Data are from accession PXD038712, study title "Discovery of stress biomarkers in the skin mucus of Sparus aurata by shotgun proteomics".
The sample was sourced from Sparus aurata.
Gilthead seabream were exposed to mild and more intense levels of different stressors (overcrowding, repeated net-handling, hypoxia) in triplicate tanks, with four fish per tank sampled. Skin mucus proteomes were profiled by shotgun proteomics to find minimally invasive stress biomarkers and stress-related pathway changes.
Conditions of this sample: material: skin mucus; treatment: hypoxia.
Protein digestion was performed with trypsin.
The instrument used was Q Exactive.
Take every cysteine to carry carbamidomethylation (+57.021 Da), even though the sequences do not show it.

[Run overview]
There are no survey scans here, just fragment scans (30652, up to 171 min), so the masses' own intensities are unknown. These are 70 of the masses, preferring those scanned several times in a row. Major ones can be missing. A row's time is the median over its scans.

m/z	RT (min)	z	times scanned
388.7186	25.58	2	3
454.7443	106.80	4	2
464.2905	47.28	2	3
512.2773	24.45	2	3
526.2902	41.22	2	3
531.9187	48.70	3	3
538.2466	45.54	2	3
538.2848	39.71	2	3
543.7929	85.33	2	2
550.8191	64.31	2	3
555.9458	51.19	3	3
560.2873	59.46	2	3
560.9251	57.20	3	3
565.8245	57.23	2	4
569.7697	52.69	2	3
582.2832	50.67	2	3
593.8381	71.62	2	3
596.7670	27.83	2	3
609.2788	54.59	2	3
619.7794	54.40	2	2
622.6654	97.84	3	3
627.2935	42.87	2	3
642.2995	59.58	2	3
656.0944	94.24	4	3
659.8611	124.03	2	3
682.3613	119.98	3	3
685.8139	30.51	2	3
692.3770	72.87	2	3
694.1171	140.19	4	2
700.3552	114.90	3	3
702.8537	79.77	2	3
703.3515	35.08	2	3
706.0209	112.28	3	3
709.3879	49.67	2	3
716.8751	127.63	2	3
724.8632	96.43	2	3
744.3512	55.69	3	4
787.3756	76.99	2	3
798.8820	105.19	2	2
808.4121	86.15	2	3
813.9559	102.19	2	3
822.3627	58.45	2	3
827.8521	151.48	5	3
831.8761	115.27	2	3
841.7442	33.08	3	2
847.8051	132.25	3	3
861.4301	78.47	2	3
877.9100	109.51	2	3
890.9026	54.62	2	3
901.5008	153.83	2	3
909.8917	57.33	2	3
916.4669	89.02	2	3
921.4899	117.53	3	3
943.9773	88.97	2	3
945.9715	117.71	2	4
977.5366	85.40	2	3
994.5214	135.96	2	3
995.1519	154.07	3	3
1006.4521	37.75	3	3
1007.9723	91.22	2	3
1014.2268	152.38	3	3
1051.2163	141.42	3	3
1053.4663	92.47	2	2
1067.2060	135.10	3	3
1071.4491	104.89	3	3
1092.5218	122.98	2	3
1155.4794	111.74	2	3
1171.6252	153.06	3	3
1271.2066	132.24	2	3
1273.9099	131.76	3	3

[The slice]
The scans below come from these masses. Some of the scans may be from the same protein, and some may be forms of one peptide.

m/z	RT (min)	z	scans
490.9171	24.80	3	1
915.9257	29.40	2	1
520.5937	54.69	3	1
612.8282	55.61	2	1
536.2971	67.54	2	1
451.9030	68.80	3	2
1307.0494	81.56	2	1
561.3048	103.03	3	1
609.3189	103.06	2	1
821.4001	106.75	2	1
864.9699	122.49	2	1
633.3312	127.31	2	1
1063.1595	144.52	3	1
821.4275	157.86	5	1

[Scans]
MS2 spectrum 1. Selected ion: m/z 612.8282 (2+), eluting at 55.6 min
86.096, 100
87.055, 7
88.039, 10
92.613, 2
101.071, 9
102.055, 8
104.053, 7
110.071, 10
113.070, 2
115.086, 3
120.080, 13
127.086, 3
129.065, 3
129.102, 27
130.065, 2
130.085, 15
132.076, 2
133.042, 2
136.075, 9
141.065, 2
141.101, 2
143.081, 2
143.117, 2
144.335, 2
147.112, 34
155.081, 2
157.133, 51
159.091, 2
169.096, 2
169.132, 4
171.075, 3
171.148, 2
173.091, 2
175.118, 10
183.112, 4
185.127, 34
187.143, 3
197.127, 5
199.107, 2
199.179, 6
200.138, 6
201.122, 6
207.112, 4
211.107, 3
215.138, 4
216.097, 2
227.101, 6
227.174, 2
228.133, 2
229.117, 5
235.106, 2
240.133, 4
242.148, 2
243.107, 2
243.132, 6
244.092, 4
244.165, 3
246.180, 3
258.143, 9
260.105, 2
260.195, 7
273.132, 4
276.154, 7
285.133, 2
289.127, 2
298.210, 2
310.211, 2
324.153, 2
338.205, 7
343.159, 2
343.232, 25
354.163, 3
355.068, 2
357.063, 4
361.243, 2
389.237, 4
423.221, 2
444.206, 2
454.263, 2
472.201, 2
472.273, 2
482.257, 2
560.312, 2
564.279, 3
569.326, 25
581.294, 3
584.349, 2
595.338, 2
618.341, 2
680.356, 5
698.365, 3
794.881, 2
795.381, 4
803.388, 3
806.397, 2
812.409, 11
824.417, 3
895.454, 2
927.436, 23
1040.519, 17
Peak identities: y1+ 147.112; y2+ 246.180; y3+ 343.232; y4+ 472.273; y5+ 569.326; y6+ 698.365; y7+ 812.409; y8+ 927.436; y9+ 1040.519; b2+ 185.127; b3+ 298.210; y1-H2O+ 129.102; y1-NH3+ 130.085; y4-H2O+ 454.263; y6-H2O+ 680.356; y7-NH3+ 795.381; a2+ 157.133; internal PV-CO 169.132; internal PV 197.127; internal EP-CO 199.107; internal LL-CO 199.179; internal LD-CO 201.122; internal NE-CO 216.097; internal EP 227.101; internal LL 227.174; internal LD 229.117; internal NE 244.092; internal PEP 324.153; internal LDN 343.159; internal PEPV 423.221; internal LDNE 472.201; Imm-L/I 86.096; Imm-N 87.055; Imm-D 88.039; Imm-E 102.055
Rank 1: ALLDNEPEPVK, secure, 99%
From: Supervillin d (svild, A0A671UP99)
Probably mixed in: GAMAATYSALNR (2+, m/z 613.30): b2+ 129.065; y1+ 175.118; b3+ 260.105; y5+ 560.312; y7+ 824.417; y8+ 895.454

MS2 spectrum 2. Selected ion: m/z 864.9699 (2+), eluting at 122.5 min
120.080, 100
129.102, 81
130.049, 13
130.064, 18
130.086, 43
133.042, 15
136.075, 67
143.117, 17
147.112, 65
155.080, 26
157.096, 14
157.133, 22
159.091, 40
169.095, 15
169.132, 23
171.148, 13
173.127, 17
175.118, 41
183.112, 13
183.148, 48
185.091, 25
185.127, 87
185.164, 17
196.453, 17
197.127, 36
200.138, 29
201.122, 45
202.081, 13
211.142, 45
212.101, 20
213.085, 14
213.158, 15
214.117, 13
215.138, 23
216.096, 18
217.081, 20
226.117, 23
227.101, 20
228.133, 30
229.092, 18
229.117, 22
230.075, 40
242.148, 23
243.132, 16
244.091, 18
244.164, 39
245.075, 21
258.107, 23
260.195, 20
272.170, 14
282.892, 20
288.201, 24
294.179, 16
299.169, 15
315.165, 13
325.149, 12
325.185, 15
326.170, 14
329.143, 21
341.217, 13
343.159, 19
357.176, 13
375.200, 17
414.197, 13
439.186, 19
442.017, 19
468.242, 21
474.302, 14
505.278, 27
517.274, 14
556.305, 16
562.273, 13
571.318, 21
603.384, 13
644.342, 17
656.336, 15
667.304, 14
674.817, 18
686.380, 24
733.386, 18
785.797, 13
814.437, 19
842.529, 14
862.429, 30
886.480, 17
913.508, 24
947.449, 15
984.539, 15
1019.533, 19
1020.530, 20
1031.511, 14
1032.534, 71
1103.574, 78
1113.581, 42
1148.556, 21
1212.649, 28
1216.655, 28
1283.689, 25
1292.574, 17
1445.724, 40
Peak identities: y1+ 175.118; y4+ 474.302; y6+ 686.380; y7+ 814.437; y8+ 913.508; y9+ 984.539; y10+ 1113.581; y11+ 1212.649; y12+ 1283.689; b2+ 157.096; b4+ 375.200; b6+ 517.274; y5-H2O+ 571.318; a2+ 129.102; Imm-F 120.080
Rank 1: GVFAAAVEAVQPDTVVR, secure, 98%
From: Glycerate kinase (GLYCTK, A0A671W8V3)

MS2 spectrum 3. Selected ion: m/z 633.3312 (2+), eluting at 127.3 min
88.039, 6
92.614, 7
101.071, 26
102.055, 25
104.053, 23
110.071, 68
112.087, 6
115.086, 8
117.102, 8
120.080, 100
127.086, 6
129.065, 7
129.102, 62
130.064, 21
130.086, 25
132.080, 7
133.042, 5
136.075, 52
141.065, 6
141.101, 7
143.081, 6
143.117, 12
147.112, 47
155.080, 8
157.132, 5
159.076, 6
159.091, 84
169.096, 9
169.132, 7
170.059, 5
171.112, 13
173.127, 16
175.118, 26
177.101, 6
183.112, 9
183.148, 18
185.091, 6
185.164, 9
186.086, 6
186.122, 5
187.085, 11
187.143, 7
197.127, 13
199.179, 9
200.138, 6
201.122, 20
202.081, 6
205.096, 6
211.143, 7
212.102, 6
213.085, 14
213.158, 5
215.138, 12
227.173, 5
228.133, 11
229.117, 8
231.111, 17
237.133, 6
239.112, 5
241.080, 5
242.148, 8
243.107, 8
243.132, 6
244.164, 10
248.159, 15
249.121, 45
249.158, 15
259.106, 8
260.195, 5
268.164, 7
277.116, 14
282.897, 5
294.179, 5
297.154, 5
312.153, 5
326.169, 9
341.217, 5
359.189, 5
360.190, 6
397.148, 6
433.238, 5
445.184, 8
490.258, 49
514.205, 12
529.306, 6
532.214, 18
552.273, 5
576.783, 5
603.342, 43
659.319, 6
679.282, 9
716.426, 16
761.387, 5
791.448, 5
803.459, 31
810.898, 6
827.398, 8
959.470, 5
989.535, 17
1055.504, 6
Peak identities: y1+ 147.112; y2+ 248.159; y4+ 433.238; y5+ 490.258; y6+ 603.342; y7+ 716.426; y8+ 803.459; y9+ 989.535; b2+ 277.116; y1-H2O+ 129.102; y1-NH3+ 130.086; y3-NH3+ 359.189; b2-H2O+ 259.106; b3-H2O+ 445.184; b4-H2O+ 532.214; a1+ 102.055; a2+ 249.121; internal LGG 228.133; internal GGQ 243.107; internal LLGG 341.217; Imm-Q 101.071; Imm-F 120.080; Imm-W 159.091
Rank 1: EFWSLLGGQTK, secure, 99%
From: Supervillin d (svild, A0A671UP99)

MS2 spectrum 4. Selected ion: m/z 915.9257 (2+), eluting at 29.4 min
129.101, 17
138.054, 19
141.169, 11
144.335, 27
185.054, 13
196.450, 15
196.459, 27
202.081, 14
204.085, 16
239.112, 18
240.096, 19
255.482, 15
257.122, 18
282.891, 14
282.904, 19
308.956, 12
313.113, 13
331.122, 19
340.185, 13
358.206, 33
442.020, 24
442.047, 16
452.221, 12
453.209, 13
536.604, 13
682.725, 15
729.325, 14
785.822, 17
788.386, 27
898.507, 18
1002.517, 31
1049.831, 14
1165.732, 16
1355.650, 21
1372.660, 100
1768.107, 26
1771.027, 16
Peak identities: y3+ 358.206; y7+ 788.386; y9+ 1002.517; y13+ 1372.660; b3+ 331.122; y1-H2O+ 129.101; b2-H2O+ 185.054; b3-H2O+ 313.113
Rank 1: DSQQPDGTTINTNTPNK, probable, 90%
From: Serine/threonine-protein phosphatase (ppp3cca, A0A671VYG9)

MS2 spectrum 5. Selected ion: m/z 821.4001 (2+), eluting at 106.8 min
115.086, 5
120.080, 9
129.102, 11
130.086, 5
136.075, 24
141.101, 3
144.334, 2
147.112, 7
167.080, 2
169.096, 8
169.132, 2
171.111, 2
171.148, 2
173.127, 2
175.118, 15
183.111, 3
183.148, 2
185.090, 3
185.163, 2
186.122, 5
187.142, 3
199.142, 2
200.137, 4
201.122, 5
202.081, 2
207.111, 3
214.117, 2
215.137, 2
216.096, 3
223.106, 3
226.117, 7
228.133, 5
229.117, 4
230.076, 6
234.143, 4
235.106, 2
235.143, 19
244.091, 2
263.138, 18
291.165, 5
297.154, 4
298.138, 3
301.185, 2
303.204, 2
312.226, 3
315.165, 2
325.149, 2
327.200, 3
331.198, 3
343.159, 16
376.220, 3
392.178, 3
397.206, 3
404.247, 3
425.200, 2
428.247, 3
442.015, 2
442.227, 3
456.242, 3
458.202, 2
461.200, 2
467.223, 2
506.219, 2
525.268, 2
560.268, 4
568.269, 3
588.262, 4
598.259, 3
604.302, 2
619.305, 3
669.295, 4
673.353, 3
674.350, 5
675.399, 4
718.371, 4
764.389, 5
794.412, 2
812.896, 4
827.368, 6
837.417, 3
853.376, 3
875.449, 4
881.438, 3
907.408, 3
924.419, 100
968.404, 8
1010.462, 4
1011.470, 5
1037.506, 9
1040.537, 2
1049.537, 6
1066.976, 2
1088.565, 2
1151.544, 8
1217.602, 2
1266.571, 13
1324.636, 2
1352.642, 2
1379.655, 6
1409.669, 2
Peak identities: y1+ 175.118; y3+ 467.223; y4+ 598.259; y5+ 669.295; y7+ 827.368; y8+ 924.419; y9+ 1037.506; y10+ 1151.544; y11+ 1266.571; y12+ 1379.655; b2+ 263.138; b3+ 376.220; b6+ 718.371; b5-NH3+ 588.262; a2+ 235.143; internal PS-H2O 167.080; internal PS 185.090; internal NL-CO 200.137; internal LD-CO 201.122; internal DN-CO 202.081; internal NL 228.133; internal LD 229.117; internal DN 230.076; internal LDN 343.159; internal YLD 392.178; internal LDNL 456.242; internal PSAAM 458.202; internal YLDN 506.219; Imm-Y 136.075
Rank 1: VYLDNLPSAAMYER, secure, 99%
From: peptidylprolyl isomerase (PPWD1, A0A671WNU3)

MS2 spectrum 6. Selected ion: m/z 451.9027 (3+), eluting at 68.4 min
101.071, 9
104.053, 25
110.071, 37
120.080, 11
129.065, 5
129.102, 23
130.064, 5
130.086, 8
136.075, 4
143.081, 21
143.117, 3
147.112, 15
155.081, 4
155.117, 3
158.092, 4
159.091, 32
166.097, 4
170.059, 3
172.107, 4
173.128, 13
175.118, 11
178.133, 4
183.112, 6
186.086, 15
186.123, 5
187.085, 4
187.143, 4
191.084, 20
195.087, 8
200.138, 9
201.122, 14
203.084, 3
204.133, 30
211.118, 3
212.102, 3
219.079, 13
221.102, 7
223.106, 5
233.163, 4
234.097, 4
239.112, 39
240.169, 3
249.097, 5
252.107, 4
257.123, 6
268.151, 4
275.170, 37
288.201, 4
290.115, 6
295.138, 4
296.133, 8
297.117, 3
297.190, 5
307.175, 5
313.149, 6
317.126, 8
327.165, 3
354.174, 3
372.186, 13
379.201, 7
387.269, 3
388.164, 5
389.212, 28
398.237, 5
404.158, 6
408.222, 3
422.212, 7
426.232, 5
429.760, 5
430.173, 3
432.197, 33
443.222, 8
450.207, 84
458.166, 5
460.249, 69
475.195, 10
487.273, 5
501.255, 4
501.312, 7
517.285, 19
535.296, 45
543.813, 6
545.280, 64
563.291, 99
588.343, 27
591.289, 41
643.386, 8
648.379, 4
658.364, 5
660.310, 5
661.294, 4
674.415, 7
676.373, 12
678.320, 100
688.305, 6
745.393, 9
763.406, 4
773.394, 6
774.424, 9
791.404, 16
Peak identities: y1+ 147.112; y2+ 204.133; y3+ 275.170; y4+ 389.212; y5+ 460.249; y6+ 591.289; y7+ 678.320; y8+ 791.404; b2+ 239.112; b3+ 296.133; b5+ 450.207; b6+ 563.291; b7+ 676.373; b8+ 763.406; y1-H2O+ 129.102; y1-NH3+ 130.086; y2-H2O+ 186.123; y4-NH3+ 372.186; y5-NH3+ 443.222; y7-H2O+ 660.310; y7-NH3+ 661.294; y8-H2O+ 773.394; b2-H2O+ 221.102; b5-H2O+ 432.197; b6-H2O+ 545.280; b7-H2O+ 658.364; b8-H2O+ 745.393; a2+ 211.118; a5+ 422.212; a6+ 535.296; a7+ 648.379; internal AG-CO 101.071; internal AG 129.065; internal GP 155.081; internal AN-CO 158.092; internal LS-CO 173.128; internal LS-H2O 183.112; internal AN 186.086; internal SM-CO 191.084; internal LS 201.122; internal MA 203.084; internal GPG 212.102; internal SM 219.079; internal ANA 257.123; internal SMA 290.115; internal TGPG 313.149; internal MAN 317.126; internal MANA 388.164; internal SMAN 404.158; Imm-M 104.053; Imm-H 110.071
Rank 1: HTGPGILSMANAGK, secure, 99%
From: Peptidyl-prolyl cis-trans isomerase (LOC115592637, A0A671YP63)

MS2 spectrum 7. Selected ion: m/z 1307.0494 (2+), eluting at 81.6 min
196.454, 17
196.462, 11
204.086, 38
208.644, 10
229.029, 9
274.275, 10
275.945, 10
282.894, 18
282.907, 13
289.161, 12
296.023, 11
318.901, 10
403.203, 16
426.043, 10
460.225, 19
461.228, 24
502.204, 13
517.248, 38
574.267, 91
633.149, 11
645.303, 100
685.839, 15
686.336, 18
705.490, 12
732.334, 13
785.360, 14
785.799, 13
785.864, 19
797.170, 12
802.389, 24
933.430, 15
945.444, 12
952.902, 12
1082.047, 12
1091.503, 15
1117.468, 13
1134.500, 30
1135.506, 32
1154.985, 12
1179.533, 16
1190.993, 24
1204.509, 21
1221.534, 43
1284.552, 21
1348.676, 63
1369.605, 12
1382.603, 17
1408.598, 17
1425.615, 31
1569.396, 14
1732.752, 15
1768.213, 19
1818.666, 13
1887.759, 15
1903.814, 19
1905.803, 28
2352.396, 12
Peak identities: no ion series assigned
Rank 1: unidentified

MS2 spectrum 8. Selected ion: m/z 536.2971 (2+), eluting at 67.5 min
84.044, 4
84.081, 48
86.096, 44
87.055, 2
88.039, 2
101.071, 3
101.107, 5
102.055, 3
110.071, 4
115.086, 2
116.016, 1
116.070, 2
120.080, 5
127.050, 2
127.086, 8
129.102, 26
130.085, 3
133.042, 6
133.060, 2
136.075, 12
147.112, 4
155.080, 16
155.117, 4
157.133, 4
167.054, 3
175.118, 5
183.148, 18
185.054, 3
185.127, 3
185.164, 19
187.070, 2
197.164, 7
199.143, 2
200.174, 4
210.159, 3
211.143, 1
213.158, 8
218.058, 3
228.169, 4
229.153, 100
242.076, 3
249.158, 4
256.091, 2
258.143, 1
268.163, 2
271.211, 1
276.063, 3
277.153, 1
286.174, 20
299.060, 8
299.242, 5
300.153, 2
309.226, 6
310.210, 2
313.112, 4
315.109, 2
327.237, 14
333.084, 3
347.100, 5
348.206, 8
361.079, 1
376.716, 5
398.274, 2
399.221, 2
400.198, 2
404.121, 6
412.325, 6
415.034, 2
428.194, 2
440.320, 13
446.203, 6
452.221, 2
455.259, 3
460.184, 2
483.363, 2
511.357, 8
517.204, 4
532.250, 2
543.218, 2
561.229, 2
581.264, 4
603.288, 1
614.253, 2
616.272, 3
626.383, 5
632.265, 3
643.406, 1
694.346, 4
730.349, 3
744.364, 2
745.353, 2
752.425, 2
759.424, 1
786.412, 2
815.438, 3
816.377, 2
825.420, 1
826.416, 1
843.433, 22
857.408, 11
Peak identities: y2+ 229.153; y3+ 286.174; y4+ 446.203; y5+ 561.229; y6+ 632.265; y7+ 745.353; b2+ 228.169; b3+ 327.237; b4+ 440.320; b5+ 511.357; b6+ 626.383; b7+ 786.412; b8+ 843.433; y3-H2O+ 268.163; y4-H2O+ 428.194; y5-H2O+ 543.218; y6-H2O+ 614.253; b2-H2O+ 210.159; b2-NH3+ 211.143; b3-H2O+ 309.226; b3-NH3+ 310.210; b8-H2O+ 825.420; a1+ 101.107; a2+ 200.174; a3+ 299.242; a4+ 412.325; a5+ 483.363; a8+ 815.438; internal GP-CO 127.086; internal GP 155.080; internal IA-CO 157.133; internal IA 185.127; internal VI-CO 185.164; internal AD 187.070; internal VV 199.143; internal VI 213.158; internal CG 218.058; internal DC 276.063; internal IAD 300.153; internal CGP 315.109; internal DCG 333.084; internal ADC 347.100; internal VIAD 399.221; internal ADCG 404.121; internal IADC 460.184; Imm-K-NH3 84.081; Imm-L/I 86.096; Imm-D 88.039; Imm-C(cam) 133.042
Rank 1: KVVIADCGPL, secure, 99%
From: Peptidyl-prolyl cis-trans isomerase (LOC115592637, A0A671YP63)

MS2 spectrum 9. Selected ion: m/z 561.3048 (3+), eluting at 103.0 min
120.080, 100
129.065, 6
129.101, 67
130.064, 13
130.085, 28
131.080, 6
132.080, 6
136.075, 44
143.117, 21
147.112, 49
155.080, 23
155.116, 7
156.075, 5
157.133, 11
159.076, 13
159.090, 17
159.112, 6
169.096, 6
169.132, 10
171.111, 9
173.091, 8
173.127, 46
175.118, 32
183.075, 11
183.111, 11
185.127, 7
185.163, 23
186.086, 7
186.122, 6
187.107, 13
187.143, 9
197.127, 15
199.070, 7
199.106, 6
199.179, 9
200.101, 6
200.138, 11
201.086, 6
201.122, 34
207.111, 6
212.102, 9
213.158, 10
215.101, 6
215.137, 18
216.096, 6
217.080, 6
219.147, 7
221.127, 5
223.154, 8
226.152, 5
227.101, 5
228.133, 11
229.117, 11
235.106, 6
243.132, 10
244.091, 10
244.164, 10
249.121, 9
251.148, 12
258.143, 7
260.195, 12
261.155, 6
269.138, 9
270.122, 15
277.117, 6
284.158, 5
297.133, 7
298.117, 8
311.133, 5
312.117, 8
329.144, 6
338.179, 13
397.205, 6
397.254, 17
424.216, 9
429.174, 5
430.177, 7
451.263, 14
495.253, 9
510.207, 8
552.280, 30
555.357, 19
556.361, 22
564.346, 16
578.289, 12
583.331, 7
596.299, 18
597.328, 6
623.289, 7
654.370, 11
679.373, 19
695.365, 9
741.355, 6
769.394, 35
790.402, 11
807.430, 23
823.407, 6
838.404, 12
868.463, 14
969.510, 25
Peak identities: y1+ 147.112; y2+ 260.195; y3+ 397.254; y4+ 583.331; y5+ 654.370; y6+ 769.394; y7+ 868.463; y8+ 969.510; b2+ 200.101; b3+ 329.144; y1-H2O+ 129.101; y1-NH3+ 130.085; b2-NH3+ 183.075; b3-H2O+ 311.133; b3-NH3+ 312.117; b4-H2O+ 424.216; b5-H2O+ 495.253; b6-H2O+ 596.299; b7-H2O+ 695.365; internal DAWH 510.207; Imm-W 159.090
Rank 1: QAELATVTVDAWHIK, probable, 90%
From: Supervillin d (svild, A0A671UP99)

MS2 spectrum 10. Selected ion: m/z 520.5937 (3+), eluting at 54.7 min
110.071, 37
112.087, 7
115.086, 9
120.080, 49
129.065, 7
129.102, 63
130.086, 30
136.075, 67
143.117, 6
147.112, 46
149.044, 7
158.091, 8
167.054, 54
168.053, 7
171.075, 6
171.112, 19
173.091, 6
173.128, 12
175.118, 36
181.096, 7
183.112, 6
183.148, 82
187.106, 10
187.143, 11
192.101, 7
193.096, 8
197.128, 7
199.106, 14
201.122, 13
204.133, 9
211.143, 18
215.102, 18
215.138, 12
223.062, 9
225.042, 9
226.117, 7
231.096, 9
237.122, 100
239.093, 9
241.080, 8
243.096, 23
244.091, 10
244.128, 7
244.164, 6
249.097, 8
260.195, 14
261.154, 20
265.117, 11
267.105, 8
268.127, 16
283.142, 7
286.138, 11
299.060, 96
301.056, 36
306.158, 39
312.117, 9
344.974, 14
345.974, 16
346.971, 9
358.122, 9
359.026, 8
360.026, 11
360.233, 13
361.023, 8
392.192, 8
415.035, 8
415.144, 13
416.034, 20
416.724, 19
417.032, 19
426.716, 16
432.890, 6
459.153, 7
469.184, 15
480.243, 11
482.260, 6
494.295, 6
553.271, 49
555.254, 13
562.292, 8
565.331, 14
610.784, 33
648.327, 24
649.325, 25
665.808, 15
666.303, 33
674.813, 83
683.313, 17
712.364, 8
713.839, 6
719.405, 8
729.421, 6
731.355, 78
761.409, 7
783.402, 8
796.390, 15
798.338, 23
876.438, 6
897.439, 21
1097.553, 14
Peak identities: y1+ 147.112; y3+ 360.233; y5+ 562.292; y6+ 649.325; y7+ 796.390; y8+ 897.439; y10+ 1097.553; y12++ 648.327; b2+ 265.117; y1-H2O+ 129.102; y1-NH3+ 130.086; a2+ 237.122; internal PTS-H2O 268.127; internal PTS 286.138; Imm-R-NH3 112.087; Imm-F 120.080; Imm-Y 136.075
Rank 1: TYPTSLTFSSDGRK, secure, 99%
From: peptidylprolyl isomerase (PPWD1, A0A671WNU3)

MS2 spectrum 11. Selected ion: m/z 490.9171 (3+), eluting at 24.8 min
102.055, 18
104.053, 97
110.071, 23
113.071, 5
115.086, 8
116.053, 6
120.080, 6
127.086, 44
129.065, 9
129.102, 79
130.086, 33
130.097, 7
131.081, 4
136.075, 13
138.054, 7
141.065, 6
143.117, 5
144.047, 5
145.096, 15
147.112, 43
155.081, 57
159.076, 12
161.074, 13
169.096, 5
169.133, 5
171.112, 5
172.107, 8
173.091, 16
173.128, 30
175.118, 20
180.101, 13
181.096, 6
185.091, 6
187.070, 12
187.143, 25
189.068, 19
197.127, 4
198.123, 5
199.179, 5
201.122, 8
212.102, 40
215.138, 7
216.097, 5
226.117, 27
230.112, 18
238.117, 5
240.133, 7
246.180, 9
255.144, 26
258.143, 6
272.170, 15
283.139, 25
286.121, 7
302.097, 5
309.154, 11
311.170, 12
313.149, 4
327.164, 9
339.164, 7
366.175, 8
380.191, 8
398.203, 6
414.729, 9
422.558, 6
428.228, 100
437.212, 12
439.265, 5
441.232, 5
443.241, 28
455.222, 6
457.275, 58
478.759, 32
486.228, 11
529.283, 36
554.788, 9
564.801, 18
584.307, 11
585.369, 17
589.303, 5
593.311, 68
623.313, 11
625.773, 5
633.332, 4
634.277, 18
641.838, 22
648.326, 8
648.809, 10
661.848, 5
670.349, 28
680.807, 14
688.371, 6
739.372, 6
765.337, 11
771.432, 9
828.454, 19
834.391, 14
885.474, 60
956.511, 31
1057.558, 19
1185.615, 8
Peak identities: y1+ 147.112; y2+ 246.180; y4+ 457.275; y5+ 585.369; y7+ 771.432; y8+ 828.454; y8++ 414.729; y9+ 885.474; y9++ 443.241; y10+ 956.511; y10++ 478.759; y11+ 1057.558; y11++ 529.283; y12++ 564.801; y13+ 1185.615; y13++ 593.311; y14++ 641.838; y14+++ 428.228; y15++ 670.349; b2+ 189.068; b3+ 286.121; y1-H2O+ 129.102; y1-NH3+ 130.086; y4-H2O+ 439.265; y13-H2O++ 584.307; a2+ 161.074; internal GP-CO 127.086; internal GA 129.065; internal AT-CO 145.096; internal GP 155.081; internal GE-CO 159.076; internal AT 173.091; internal GE 187.070; internal PN 212.102; internal PGA 226.117; internal GAT 230.112; internal EK-H2O 240.133; internal EK 258.143; internal GPGA 283.139; internal PNV 311.170; internal PGAT 327.164; internal PGATA 398.203; internal PGATAG 455.222; Imm-E 102.055; Imm-M 104.053
Rank 1: MGPGATAGGGEKPNVK, secure, 99%
From: RAB1A, member RAS oncogene family b (LOC115596778, A0A671UK56)

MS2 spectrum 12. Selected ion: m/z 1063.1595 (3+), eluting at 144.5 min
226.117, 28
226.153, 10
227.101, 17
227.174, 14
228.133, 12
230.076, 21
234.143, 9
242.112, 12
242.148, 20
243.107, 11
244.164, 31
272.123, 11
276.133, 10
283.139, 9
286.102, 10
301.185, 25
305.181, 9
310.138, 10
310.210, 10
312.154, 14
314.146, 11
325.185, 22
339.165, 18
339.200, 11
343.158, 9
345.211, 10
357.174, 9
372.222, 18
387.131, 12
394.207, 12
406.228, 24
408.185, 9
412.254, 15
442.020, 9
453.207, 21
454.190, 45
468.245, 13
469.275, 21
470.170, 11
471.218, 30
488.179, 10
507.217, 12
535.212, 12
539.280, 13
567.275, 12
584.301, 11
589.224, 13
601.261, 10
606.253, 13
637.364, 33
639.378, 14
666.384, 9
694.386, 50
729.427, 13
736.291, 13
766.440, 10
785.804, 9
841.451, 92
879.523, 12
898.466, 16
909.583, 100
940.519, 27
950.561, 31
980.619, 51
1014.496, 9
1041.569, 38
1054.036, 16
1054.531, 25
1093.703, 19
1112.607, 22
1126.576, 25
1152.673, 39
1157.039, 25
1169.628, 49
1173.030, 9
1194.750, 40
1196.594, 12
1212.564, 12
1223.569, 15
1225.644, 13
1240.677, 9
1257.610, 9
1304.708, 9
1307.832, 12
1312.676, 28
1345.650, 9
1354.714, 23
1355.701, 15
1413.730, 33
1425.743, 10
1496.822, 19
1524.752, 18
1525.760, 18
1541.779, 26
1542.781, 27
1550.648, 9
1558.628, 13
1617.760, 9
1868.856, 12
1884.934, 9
Peak identities: y2+ 244.164; y4+ 412.254; y5+ 469.275; y7+ 637.364; y8+ 694.386; y9+ 841.451; y10+ 940.519; y11+ 1041.569; y12+ 1112.607; y13+ 1169.628; y15+ 1354.714; y16+ 1425.743; b5+ 535.212; b6+ 606.253; y2-H2O+ 226.153; b6-NH3+ 589.224; b7-NH3+ 736.291; a5+ 507.217; internal GPA 226.117; internal NAG 243.107; internal GFA 276.133; internal GPAG 283.139; internal ANAG 314.146; internal PAGPA 394.207
Rank 1: NTDGFAFGTNDSNFSWANAGATVFGPAGPAPK selected as M+1, probable, 85%
From: E3 SUMO-protein ligase RanBP2 (RANBP2, A0A671X3V7)

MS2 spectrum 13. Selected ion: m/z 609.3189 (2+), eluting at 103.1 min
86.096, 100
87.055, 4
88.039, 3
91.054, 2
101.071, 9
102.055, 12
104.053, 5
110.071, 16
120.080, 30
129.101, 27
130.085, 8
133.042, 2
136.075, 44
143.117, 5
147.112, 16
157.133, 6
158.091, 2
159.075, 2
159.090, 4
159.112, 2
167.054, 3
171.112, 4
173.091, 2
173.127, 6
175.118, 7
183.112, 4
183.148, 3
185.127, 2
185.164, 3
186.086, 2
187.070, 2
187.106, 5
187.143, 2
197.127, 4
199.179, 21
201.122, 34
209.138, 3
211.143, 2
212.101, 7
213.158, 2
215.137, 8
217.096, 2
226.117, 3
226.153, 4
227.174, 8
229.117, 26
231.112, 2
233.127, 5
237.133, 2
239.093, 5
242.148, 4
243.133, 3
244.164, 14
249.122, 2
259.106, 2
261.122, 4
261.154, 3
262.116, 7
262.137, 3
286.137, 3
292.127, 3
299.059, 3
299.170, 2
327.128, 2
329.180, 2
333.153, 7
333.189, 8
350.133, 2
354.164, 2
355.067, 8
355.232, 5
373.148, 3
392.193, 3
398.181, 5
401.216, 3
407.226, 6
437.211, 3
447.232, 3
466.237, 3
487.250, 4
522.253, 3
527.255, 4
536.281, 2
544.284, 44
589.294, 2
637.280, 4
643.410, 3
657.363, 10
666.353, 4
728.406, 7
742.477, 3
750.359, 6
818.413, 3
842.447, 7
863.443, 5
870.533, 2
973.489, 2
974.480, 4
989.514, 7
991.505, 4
Peak identities: y1+ 147.112; y2+ 333.189; y3+ 447.232; y4+ 544.284; y5+ 657.363; y6+ 728.406; y7+ 842.447; y8+ 989.514; b2+ 229.117; y1-H2O+ 129.101; y1-NH3+ 130.085; y4-NH3+ 527.255; a2+ 201.122; internal AL-CO 157.133; internal NA-CO 158.091; internal LP-CO 183.148; internal AL 185.127; internal NA 186.086; internal LP 211.143; internal PN 212.101; internal FN 262.116; internal NAL 299.170; internal FNA 333.153; internal PNW 398.181; Imm-L/I 86.096; Imm-N 87.055; Imm-E 102.055; Imm-F 120.080; Imm-W 159.090
Rank 1: VEFNALPNWK, secure, 99%
From: Supervillin d (svild, A0A671UP99)

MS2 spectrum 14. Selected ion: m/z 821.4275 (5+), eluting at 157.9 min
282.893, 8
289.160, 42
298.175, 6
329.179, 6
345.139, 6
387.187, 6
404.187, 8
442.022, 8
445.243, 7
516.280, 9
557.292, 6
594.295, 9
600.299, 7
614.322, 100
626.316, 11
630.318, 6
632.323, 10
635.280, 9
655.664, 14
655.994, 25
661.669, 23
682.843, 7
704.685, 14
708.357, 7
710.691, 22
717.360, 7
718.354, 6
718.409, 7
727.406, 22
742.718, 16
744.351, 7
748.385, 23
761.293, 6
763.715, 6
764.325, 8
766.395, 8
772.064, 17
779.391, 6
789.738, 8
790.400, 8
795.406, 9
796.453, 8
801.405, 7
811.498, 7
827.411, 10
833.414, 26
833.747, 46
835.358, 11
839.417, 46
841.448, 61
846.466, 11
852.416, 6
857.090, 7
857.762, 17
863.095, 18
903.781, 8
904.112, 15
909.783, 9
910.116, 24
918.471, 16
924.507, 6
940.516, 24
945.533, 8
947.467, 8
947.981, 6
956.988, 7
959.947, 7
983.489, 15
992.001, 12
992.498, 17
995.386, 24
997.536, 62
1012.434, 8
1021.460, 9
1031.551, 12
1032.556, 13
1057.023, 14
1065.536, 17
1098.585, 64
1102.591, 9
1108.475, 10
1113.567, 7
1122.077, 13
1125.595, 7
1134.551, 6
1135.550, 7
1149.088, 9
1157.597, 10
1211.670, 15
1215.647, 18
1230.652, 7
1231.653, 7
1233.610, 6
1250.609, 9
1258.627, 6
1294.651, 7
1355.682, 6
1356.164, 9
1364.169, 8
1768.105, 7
Peak identities: y3+ 289.160; y4+ 404.187; y6+ 614.322; y7+ 727.406; y8+ 841.448; y9+ 940.516; y10+ 997.536; y11+ 1098.585; y12+ 1211.670; b17+++ 600.299; b19++ 992.001; b19+++ 661.669; b20++ 1065.536; b20+++ 710.691; b21++ 1122.077; b21+++ 748.385; b22++ 1157.597; b22+++ 772.064; b24++ 1258.627; b24+++ 839.417; b25+++ 863.095; b15-NH3++ 779.391; b19-NH3++ 983.489; b20-NH3++ 1057.023; b21-NH3++ 1113.567; b22-NH3++ 1149.088; b27-H2O++ 1364.169; internal ASDA 345.139; internal LASD 387.187; b19++ isotope 992.498
Rank 1: QTHALGRPGEVEEVAHSIAFLASDAASFITGVNLPIDGGR, probable, 90%
From: Zgc:101858 (zgc:101858, A0A671XMP5)

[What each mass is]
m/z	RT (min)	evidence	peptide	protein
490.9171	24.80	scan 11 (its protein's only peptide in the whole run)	MGPGATAGGGEKPNVK	RAB1A, member RAS oncogene family b (A0A671UK56) (rests on one peptide)
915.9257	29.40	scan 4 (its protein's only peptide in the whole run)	DSQQPDGTTINTNTPNK	ppp3cca (rests on one peptide)
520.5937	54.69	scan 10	TYPTSLTFSSDGRK	PPWD1
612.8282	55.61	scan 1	ALLDNEPEPVK	svild
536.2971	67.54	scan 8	KVVIADCGPL	Peptidyl-prolyl cis-trans isomerase (A0A671YP63)
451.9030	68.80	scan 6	HTGPGILSMANAGK	Peptidyl-prolyl cis-trans isomerase (A0A671YP63)
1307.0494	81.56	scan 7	unknown	-
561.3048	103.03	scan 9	QAELATVTVDAWHIK	svild
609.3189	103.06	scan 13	VEFNALPNWK	svild
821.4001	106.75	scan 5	VYLDNLPSAAMYER	PPWD1
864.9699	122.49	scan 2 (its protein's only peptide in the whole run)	GVFAAAVEAVQPDTVVR	GLYCTK (rests on one peptide)
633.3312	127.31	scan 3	EFWSLLGGQTK	svild
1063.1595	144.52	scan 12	NTDGFAFGTNDSNFSWANAGATVFGPAGPAPK selected as M+1	RANBP2
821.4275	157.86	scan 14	QTHALGRPGEVEEVAHSIAFLASDAASFITGVNLPIDGGR	Zgc:101858 (A0A671XMP5)

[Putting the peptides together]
- Scans 1, 3, 9 and 13: 4 peptides of Supervillin d (svild, A0A671UP99). These scans cover residues 807-817, 995-1005, 1027-1041 and 1471-1480 of its 1491 residues.
- Scans 5 and 10: 2 peptides of peptidylprolyl isomerase (PPWD1, A0A671WNU3). These scans cover residues 73-86 and 283-296 of its 648 residues.
- Scans 6 and 8: 2 peptides of Peptidyl-prolyl cis-trans isomerase (LOC115592637, A0A671YP63). These scans cover residues 32-45 and 95-104 of its 104 residues.